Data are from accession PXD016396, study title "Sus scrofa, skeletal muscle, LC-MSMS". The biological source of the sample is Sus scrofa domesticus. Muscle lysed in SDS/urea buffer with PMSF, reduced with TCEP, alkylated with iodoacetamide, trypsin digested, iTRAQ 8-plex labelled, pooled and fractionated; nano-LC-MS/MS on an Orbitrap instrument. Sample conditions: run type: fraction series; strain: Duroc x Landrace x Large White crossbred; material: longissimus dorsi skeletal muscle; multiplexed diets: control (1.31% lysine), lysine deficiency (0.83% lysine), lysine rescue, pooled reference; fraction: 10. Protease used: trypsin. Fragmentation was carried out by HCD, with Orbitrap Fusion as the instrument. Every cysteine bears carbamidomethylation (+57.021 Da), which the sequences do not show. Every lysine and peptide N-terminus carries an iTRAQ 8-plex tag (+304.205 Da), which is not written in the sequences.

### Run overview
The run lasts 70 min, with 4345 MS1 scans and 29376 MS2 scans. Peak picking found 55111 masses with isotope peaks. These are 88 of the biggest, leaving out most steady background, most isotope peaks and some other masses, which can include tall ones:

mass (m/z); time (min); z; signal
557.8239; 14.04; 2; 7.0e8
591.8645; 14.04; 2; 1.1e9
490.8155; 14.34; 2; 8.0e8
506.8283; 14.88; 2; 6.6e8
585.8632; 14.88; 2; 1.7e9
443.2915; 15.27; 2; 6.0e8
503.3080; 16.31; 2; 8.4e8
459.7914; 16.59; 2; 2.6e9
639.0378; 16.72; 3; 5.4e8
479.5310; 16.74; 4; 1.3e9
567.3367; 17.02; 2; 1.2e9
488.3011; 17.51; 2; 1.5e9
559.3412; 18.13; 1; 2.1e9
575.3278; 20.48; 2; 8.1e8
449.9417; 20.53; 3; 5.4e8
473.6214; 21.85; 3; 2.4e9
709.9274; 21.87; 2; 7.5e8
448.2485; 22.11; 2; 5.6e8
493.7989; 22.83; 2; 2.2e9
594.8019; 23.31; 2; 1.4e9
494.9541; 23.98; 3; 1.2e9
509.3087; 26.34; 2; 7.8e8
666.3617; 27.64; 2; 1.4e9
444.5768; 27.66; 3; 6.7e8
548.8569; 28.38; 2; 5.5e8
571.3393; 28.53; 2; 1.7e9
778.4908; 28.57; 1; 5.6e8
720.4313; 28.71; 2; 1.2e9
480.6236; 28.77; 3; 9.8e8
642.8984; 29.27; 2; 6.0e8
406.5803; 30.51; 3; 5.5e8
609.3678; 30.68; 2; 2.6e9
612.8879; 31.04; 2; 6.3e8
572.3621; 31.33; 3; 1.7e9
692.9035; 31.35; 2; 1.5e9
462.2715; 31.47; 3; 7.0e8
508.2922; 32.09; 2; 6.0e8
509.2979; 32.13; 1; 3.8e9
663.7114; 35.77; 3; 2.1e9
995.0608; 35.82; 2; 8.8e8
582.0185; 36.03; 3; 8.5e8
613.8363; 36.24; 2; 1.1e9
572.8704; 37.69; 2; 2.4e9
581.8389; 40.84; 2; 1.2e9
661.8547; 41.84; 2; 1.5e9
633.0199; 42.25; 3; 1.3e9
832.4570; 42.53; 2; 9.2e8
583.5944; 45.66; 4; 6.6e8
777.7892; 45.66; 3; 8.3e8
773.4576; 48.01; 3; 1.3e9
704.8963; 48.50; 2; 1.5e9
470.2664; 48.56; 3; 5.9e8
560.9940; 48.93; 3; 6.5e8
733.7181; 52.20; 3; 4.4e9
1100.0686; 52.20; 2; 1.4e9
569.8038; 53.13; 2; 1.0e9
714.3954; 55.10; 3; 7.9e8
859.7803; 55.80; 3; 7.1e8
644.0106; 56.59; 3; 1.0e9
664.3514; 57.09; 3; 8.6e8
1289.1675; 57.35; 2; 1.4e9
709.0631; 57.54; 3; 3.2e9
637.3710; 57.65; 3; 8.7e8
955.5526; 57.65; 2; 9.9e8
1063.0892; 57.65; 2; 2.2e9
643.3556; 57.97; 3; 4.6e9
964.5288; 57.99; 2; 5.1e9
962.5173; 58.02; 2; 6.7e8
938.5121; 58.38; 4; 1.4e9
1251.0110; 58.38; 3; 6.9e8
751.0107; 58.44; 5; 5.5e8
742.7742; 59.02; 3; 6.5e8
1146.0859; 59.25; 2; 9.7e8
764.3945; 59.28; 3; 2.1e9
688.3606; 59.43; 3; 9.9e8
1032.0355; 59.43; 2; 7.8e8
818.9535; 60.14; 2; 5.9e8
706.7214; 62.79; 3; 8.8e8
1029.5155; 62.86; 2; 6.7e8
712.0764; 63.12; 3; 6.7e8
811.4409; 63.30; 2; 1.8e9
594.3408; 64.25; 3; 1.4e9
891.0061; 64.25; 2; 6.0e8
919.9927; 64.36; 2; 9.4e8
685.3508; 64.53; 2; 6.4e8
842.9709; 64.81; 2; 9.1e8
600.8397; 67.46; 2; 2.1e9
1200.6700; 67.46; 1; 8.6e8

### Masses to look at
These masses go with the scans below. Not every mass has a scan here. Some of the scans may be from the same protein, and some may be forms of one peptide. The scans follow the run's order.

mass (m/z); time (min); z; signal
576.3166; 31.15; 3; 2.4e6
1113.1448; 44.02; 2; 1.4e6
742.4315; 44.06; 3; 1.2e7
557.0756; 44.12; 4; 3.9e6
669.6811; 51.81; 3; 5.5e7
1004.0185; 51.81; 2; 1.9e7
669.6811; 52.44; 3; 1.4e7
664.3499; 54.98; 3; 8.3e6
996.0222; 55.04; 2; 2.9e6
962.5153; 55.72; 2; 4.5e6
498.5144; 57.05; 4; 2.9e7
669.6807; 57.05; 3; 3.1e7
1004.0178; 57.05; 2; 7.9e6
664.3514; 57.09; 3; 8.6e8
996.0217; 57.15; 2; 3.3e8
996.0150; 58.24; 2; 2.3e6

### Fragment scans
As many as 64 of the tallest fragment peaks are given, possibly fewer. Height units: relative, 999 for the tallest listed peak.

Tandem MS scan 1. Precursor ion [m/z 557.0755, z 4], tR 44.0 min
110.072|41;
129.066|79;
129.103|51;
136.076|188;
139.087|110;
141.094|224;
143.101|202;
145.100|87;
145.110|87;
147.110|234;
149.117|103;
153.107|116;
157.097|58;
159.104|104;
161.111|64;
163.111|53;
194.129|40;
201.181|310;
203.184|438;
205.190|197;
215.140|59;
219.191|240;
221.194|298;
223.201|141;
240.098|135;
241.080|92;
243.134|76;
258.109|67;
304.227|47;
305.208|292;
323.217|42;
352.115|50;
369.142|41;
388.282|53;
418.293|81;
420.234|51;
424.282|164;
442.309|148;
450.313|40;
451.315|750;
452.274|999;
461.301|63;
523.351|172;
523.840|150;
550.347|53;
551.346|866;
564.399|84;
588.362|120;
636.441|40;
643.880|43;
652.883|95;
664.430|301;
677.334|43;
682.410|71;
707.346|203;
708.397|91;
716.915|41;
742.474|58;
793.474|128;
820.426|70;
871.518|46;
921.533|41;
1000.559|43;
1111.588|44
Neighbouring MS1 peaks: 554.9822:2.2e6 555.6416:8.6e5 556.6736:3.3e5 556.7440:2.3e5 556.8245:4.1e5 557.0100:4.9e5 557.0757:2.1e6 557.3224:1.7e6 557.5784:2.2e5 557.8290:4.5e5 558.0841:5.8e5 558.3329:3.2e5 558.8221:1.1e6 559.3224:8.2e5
Assigned peaks: {"451.32": "y_1 +K", "442.31": "y_2^2+ +K", "523.84": "y_3^2+ +Y", "588.36": "y_4^2+ +E", "652.88": "y_5^2+ +E", "716.92": "y_6^2+ +Q", "452.27": "b_1 +F", "551.35": "b_2 +V", "664.43": "b_3 +L", "793.47": "b_4 +E", "921.53": "b_5 +Q", "643.88": "y_5-H2O^2+", "708.40": "y_6-NH3^2+", "424.28": "a_1", "523.35": "a_2", "636.44": "a_3", "215.14": "int(LE-CO)", "240.10": "int(EQ-H2O)", "243.13": "int(LE)", "258.11": "int(EQ)", "136.08": "Y immonium"}
ID: FVLEQEEYKK, 0.99

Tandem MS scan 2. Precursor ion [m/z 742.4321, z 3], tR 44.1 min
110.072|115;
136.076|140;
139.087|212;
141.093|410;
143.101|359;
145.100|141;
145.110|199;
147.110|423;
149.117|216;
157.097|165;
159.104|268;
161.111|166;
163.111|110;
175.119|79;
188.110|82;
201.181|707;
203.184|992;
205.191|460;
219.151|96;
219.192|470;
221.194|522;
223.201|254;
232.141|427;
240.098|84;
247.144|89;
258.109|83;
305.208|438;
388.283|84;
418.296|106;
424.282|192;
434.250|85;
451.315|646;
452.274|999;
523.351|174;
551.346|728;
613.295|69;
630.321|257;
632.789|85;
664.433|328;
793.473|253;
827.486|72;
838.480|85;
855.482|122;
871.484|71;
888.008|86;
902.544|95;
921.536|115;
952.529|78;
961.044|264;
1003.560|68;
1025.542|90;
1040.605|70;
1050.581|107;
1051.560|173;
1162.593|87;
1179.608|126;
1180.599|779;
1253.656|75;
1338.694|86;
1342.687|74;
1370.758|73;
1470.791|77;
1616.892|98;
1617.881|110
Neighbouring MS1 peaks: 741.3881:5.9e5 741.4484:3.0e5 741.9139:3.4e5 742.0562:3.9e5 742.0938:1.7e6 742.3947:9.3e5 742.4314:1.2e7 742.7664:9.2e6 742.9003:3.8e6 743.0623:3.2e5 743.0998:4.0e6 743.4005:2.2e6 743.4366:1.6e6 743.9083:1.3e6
Same neutral mass as scan 1, in a different charge state and at about the same time. Shared peaks include that scan's b_1, b_2, b_3, b_4, b_5 and y_1.
Assigned peaks: {"451.32": "y_1 +K", "452.27": "b_1 +F", "551.35": "b_2 +V", "664.43": "b_3 +L", "793.47": "b_4 +E", "921.54": "b_5 +Q", "1050.58": "b_6 +E", "1179.61": "b_7 +E", "1342.69": "b_8 +Y", "888.01": "b_9^2+ +K", "1162.59": "b_7-NH3", "424.28": "a_1", "523.35": "a_2", "136.08": "Y immonium"}
ID: FVLEQEEYKK, 0.99

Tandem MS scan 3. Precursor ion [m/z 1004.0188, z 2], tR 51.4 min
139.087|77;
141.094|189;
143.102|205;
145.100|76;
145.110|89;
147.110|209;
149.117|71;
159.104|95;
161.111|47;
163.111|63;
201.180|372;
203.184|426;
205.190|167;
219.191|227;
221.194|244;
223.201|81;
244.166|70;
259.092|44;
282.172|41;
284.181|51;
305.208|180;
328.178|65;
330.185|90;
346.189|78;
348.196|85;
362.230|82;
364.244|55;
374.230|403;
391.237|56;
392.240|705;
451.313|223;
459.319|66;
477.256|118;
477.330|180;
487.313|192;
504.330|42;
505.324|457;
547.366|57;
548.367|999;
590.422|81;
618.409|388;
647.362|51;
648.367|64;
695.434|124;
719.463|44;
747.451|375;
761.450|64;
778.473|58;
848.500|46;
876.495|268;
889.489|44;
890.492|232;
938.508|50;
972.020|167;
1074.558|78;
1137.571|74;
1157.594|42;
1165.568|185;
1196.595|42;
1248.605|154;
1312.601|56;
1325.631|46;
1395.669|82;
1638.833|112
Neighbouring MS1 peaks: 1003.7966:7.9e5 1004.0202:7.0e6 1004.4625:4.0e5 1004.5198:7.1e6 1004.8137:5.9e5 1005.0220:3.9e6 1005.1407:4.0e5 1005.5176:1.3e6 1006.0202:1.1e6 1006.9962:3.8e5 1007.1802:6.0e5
Assigned peaks: {"451.31": "y_1 +K", "548.37": "y_2 +P", "695.43": "y_3 +F", "392.24": "b_1 +S", "505.32": "b_2 +I", "618.41": "b_3 +L", "747.45": "b_4 +E", "876.50": "b_5 +E", "1165.57": "b_7 +EC", "1312.60": "b_8 +M(ox)", "778.47": "y_4-CH4SO", "1325.63": "y_8-CH4SO", "487.31": "b_2-H2O", "1248.61": "b_8-CH4SO", "1395.67": "b_9-CH4SO", "364.24": "a_1", "477.33": "a_2", "590.42": "a_3", "848.50": "a_5", "1137.57": "a_7", "972.02": "p-CH4SO^2+", "259.09": "int(EE)"}
ID: SILEEECM(ox)FPK, 0.99

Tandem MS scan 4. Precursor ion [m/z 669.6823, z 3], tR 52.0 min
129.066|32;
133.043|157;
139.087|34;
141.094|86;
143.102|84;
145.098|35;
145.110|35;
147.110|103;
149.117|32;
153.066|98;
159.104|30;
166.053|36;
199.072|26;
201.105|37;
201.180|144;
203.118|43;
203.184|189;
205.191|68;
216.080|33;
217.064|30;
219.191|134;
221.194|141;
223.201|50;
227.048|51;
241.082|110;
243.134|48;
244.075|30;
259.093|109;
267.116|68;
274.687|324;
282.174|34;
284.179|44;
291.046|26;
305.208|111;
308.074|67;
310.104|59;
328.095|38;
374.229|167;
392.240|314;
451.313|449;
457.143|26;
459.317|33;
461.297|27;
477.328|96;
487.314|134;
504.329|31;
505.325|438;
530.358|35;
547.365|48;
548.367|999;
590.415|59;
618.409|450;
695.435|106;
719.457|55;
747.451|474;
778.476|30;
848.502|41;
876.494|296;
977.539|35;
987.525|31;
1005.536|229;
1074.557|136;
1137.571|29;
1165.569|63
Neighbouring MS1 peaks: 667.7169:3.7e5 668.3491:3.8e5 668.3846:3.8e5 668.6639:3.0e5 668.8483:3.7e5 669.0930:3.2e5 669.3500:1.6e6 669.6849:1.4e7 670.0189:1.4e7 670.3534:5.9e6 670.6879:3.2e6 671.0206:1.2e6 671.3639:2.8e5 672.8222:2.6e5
Same neutral mass as scan 3, in a different charge state. The peaks in common include that scan's b_2, b_3, b_4, b_5, b_7, y_1, y_2 and y_3.
Assigned peaks: {"451.31": "y_1 +K", "548.37": "y_2 +P", "274.69": "y_2^2+", "695.44": "y_3 +F", "392.24": "b_1 +S", "505.33": "b_2 +I", "618.41": "b_3 +L", "747.45": "b_4 +E", "876.49": "b_5 +E", "1005.54": "b_6 +E", "1165.57": "b_7 +C", "530.36": "y_2-H2O", "778.48": "y_4-CH4SO", "487.31": "b_2-H2O", "987.53": "b_6-H2O", "477.33": "a_2", "590.42": "a_3", "719.46": "a_4", "848.50": "a_5", "977.54": "a_6", "1137.57": "a_7", "241.08": "int(EE-H2O)", "243.13": "int(LE)", "259.09": "int(EE)", "308.07": "int(CM(ox))", "133.04": "C(cam) immonium"}
ID: SILEEECM(ox)FPK, 0.99

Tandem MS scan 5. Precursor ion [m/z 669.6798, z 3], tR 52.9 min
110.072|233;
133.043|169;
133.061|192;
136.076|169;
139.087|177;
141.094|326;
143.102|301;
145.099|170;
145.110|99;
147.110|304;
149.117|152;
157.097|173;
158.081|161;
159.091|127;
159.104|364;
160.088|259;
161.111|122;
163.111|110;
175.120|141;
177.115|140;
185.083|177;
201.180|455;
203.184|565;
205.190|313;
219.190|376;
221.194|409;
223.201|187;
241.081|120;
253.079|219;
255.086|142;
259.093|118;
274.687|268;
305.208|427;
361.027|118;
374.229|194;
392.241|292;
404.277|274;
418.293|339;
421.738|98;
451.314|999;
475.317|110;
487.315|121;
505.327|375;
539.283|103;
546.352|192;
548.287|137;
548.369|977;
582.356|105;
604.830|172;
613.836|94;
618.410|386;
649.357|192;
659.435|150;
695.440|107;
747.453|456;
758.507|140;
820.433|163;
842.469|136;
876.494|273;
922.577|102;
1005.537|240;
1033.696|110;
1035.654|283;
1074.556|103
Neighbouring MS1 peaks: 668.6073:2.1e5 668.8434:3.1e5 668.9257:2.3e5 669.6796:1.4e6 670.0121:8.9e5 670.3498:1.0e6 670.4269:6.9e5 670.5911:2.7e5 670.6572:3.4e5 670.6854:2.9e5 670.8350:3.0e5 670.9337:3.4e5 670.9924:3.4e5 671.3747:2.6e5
The same neutral mass as scan 3, in a different charge state, but 2 min later. The peaks in common include scan 3's b_1, b_2, b_3, b_4, b_5, y_1, y_2 and y_3.
Assigned peaks: {"451.31": "y_1 +K", "548.37": "y_2 +P", "274.69": "y_2^2+", "695.44": "y_3 +F", "842.47": "y_4 +M(ox)", "421.74": "y_4^2+", "392.24": "b_1 +S", "505.33": "b_2 +I", "618.41": "b_3 +L", "747.45": "b_4 +E", "876.49": "b_5 +E", "1005.54": "b_6 +E", "487.32": "b_2-H2O", "133.04": "C(cam) immonium"}
ID: SILEEECM(ox)FPK, 0.99

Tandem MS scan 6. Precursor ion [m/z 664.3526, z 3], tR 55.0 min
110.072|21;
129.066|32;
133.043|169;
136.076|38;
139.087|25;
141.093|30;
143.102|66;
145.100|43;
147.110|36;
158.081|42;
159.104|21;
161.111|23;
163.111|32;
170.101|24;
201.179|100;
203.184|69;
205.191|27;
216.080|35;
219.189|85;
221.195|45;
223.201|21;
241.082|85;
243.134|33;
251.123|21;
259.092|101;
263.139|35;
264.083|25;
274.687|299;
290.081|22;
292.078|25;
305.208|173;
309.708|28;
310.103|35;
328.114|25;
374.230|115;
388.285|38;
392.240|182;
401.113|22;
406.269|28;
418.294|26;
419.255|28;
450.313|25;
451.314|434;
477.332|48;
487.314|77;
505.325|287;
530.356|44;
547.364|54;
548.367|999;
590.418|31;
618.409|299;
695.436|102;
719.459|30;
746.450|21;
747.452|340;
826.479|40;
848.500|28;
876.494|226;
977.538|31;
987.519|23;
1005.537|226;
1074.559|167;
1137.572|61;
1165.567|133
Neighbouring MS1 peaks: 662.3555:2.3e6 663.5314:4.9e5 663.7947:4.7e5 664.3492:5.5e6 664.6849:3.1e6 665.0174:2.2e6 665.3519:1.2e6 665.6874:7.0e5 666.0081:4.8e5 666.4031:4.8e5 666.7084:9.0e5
Against scan 5, this peptide measures about 15.98 Da lighter. Recurring here: that scan's b_3, b_4, b_5, b_6, y_1, y_2, y_2^2+ and y_3. Moved by the same mass: that scan's y_4 to 826.48.
Assigned peaks: {"451.31": "y_1 +K", "548.37": "y_2 +P", "274.69": "y_2^2+", "695.44": "y_3 +F", "826.48": "y_4 +M", "392.24": "b_1 +S", "505.33": "b_2 +I", "618.41": "b_3 +L", "747.45": "b_4 +E", "876.49": "b_5 +E", "1005.54": "b_6 +E", "1165.57": "b_7 +C", "530.36": "y_2-H2O", "487.31": "b_2-H2O", "987.52": "b_6-H2O", "477.33": "a_2", "590.42": "a_3", "719.46": "a_4", "848.50": "a_5", "977.54": "a_6", "1137.57": "a_7", "241.08": "int(EE-H2O)", "243.13": "int(LE)", "259.09": "int(EE)", "264.08": "int(CM-CO)", "290.08": "int(EC)", "292.08": "int(CM)", "133.04": "C(cam) immonium"}
ID: SILEEECMFPK, 0.99

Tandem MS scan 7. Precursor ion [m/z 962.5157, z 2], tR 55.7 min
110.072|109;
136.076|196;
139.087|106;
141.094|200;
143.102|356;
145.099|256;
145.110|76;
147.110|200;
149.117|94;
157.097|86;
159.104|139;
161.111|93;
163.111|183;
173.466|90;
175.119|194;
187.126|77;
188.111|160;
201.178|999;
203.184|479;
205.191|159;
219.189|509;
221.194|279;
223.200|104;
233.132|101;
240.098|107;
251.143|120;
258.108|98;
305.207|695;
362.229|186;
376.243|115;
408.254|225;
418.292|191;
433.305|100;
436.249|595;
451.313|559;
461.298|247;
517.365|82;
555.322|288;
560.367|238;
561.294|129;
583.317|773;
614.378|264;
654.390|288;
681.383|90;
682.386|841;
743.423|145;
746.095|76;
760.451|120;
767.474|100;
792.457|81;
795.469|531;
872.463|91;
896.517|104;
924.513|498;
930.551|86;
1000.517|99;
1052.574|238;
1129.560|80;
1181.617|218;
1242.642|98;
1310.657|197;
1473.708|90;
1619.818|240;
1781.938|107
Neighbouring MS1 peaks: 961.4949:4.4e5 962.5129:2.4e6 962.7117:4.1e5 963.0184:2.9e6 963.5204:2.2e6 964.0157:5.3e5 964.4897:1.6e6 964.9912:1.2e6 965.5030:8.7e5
Assigned peaks: {"451.31": "y_1 +K", "614.38": "y_2 +Y", "743.42": "y_3 +E", "872.46": "y_4 +E", "1000.52": "y_5 +Q", "1129.56": "y_6 +E", "1242.64": "y_7 +L", "436.25": "b_1 +M", "583.32": "b_2 +F", "682.39": "b_3 +V", "795.47": "b_4 +L", "924.51": "b_5 +E", "1052.57": "b_6 +Q", "1181.62": "b_7 +E", "1310.66": "b_8 +E", "1473.71": "b_9 +Y", "433.31": "y_1-H2O", "408.25": "a_1", "555.32": "a_2", "654.39": "a_3", "767.47": "a_4", "896.52": "a_5", "240.10": "int(EQ-H2O)", "258.11": "int(EQ)", "136.08": "Y immonium"}
ID: MFVLEQEEYK, 0.99

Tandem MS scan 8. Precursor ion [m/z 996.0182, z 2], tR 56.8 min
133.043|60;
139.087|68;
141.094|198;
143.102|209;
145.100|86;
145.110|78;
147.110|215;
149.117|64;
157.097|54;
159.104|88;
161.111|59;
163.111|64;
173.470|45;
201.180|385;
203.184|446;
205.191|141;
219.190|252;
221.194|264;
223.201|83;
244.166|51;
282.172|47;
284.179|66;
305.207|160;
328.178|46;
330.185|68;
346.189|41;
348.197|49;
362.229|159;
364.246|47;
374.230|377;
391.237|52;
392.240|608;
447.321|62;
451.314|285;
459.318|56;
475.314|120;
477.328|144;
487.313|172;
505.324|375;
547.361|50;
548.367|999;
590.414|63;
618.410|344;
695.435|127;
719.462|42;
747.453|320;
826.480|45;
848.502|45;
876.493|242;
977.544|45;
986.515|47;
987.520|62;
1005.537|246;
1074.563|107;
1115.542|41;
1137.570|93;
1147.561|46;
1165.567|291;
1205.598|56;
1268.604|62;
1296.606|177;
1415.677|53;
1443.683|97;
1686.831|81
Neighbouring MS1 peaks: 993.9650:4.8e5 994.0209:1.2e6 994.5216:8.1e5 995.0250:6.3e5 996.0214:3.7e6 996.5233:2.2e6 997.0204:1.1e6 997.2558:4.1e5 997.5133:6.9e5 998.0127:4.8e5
The same neutral mass as scan 6, at another charge, but 2 min later. Recurring here: scan 6's b_4, b_5, b_6, b_7, y_1, y_2, y_3 and y_4.
Assigned peaks: {"451.31": "y_1 +K", "548.37": "y_2 +P", "695.44": "y_3 +F", "826.48": "y_4 +M", "986.52": "y_5 +C", "1115.54": "y_6 +E", "392.24": "b_1 +S", "505.32": "b_2 +I", "618.41": "b_3 +L", "747.45": "b_4 +E", "876.49": "b_5 +E", "1005.54": "b_6 +E", "1165.57": "b_7 +C", "1296.61": "b_8 +M", "1443.68": "b_9 +F", "487.31": "b_2-H2O", "1147.56": "b_7-H2O", "364.25": "a_1", "477.33": "a_2", "590.41": "a_3", "719.46": "a_4", "848.50": "a_5", "977.54": "a_6", "1137.57": "a_7", "1268.60": "a_8", "1415.68": "a_9", "987.52": "p-NH3^2+", "133.04": "C(cam) immonium"}
ID: SILEEECMFPK, 0.99

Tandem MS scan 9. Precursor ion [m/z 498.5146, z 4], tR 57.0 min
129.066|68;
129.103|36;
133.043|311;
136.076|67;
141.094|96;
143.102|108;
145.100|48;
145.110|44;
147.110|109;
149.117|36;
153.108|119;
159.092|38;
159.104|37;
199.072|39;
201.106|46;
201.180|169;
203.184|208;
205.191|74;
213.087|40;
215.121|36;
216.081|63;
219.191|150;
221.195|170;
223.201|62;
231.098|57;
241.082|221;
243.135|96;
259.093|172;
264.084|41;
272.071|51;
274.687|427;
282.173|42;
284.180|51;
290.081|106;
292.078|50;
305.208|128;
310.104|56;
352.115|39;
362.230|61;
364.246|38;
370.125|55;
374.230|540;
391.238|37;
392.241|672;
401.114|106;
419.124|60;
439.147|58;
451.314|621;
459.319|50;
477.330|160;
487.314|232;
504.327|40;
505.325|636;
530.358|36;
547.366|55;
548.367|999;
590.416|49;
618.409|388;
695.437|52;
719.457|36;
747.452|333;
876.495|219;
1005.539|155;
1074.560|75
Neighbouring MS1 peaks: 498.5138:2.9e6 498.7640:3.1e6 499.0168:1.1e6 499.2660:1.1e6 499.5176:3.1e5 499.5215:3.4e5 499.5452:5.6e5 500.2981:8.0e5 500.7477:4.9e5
Same neutral mass as scan 6, in a different charge state, but 2 min later. The peaks in common include that scan's b_3, b_4, b_5, b_6, y_1, y_2, y_2^2+ and y_3.
Assigned peaks: {"451.31": "y_1 +K", "548.37": "y_2 +P", "274.69": "y_2^2+", "695.44": "y_3 +F", "392.24": "b_1 +S", "505.33": "b_2 +I", "618.41": "b_3 +L", "747.45": "b_4 +E", "876.50": "b_5 +E", "1005.54": "b_6 +E", "530.36": "y_2-H2O", "487.31": "b_2-H2O", "364.25": "a_1", "477.33": "a_2", "590.42": "a_3", "719.46": "a_4", "231.10": "int(EE-CO)", "241.08": "int(EE-H2O)", "243.14": "int(LE)", "259.09": "int(EE)", "264.08": "int(CM-CO)", "272.07": "int(EC-H2O)", "290.08": "int(EC)", "292.08": "int(CM)", "419.12": "int(EEC)", "439.15": "int(CMF)", "133.04": "C(cam) immonium", "305.21": "tag ion"}
ID: SILEEECMFPK, 0.99

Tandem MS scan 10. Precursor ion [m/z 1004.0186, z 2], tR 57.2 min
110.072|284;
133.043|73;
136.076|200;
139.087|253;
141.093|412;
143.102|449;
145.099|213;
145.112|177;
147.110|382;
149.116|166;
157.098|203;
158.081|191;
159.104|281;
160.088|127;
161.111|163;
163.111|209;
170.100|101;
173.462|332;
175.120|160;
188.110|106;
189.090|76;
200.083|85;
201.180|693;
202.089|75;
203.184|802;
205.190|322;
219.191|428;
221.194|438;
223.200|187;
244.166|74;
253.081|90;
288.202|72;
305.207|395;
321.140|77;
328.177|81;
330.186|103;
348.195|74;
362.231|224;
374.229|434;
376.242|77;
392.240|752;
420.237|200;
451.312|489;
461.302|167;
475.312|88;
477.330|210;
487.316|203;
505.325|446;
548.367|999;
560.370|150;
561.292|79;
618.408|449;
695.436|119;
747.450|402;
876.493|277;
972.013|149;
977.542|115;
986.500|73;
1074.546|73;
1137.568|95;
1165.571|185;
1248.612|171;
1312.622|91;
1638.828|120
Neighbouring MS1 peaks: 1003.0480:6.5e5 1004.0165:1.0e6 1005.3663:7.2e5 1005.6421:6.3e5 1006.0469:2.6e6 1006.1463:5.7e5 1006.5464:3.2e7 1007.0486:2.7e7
The same precursor as scan 3, but 6 min later. The peaks in common include scan 3's b_2, b_3, b_4, b_5, b_7, y_1, y_2 and y_3.
Assigned peaks: {"451.31": "y_1 +K", "548.37": "y_2 +P", "695.44": "y_3 +F", "392.24": "b_1 +S", "505.33": "b_2 +I", "618.41": "b_3 +L", "747.45": "b_4 +E", "876.49": "b_5 +E", "1165.57": "b_7 +EC", "487.32": "b_2-H2O", "477.33": "a_2", "1137.57": "a_7", "972.01": "p-CH4SO^2+", "133.04": "C(cam) immonium"}
ID: SILEEECM(ox)FPK, 0.99

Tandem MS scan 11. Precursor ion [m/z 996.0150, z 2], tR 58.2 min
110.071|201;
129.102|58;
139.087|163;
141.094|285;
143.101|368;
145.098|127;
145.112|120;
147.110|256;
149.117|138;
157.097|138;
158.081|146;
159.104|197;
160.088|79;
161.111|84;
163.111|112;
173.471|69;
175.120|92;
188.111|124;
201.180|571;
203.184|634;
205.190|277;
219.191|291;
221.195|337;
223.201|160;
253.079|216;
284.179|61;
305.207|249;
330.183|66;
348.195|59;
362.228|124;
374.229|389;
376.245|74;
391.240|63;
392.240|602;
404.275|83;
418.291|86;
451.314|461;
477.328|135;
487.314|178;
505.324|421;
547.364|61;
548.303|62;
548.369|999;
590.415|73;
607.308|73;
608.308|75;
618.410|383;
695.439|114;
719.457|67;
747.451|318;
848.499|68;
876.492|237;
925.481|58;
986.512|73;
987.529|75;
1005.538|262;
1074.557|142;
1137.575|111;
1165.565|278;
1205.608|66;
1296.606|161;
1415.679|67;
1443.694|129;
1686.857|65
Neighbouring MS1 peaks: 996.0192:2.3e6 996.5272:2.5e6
Same precursor as scan 8. Recurring here: that scan's b_5, b_6, b_7, b_8, y_1, y_2, y_3 and y_5.
Assigned peaks: {"451.31": "y_1 +K", "548.37": "y_2 +P", "695.44": "y_3 +F", "986.51": "y_5 +CM", "392.24": "b_1 +S", "505.32": "b_2 +I", "618.41": "b_3 +L", "747.45": "b_4 +E", "876.49": "b_5 +E", "1005.54": "b_6 +E", "1165.57": "b_7 +C", "1296.61": "b_8 +M", "487.31": "b_2-H2O", "477.33": "a_2", "590.42": "a_3", "719.46": "a_4", "848.50": "a_5", "1137.58": "a_7"}
ID: SILEEECMFPK, 0.99

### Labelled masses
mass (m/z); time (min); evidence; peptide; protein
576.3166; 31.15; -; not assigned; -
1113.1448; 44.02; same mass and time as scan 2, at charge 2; FVLEQEEYKK; MYH1 (or a close relative)
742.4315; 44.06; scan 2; FVLEQEEYKK; MYH1 (or a close relative)
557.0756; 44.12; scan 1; FVLEQEEYKK; MYH1 (or a close relative)
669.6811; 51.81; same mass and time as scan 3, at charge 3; SILEEECM(ox)FPK; MYH1 (or a close relative)
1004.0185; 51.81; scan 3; SILEEECM(ox)FPK; MYH1 (or a close relative)
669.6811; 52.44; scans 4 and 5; SILEEECM(ox)FPK; MYH1 (or a close relative)
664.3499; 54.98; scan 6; SILEEECMFPK; MYH1 (or a close relative)
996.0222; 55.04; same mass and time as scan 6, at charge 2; SILEEECMFPK; MYH1 (or a close relative)
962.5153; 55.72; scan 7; MFVLEQEEYK; MYH1 (or a close relative)
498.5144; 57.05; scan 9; SILEEECMFPK; MYH1 (or a close relative)
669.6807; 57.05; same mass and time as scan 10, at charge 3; SILEEECM(ox)FPK; MYH1 (or a close relative)
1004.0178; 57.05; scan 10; SILEEECM(ox)FPK; MYH1 (or a close relative)
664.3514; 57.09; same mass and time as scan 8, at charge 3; SILEEECMFPK; MYH1 (or a close relative)
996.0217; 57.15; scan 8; SILEEECMFPK; MYH1 (or a close relative)
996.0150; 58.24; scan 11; SILEEECMFPK; MYH1 (or a close relative)

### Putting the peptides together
- Scans 1, 2, 3, 4, 5, 6, 7, 8, 9, 10 and 11: 3 peptides of Myosin-1 (MYH1, Q9TV61). These scans cover residues 496-506 and 535-545 of its 1939 residues. Each could also come from a close relative.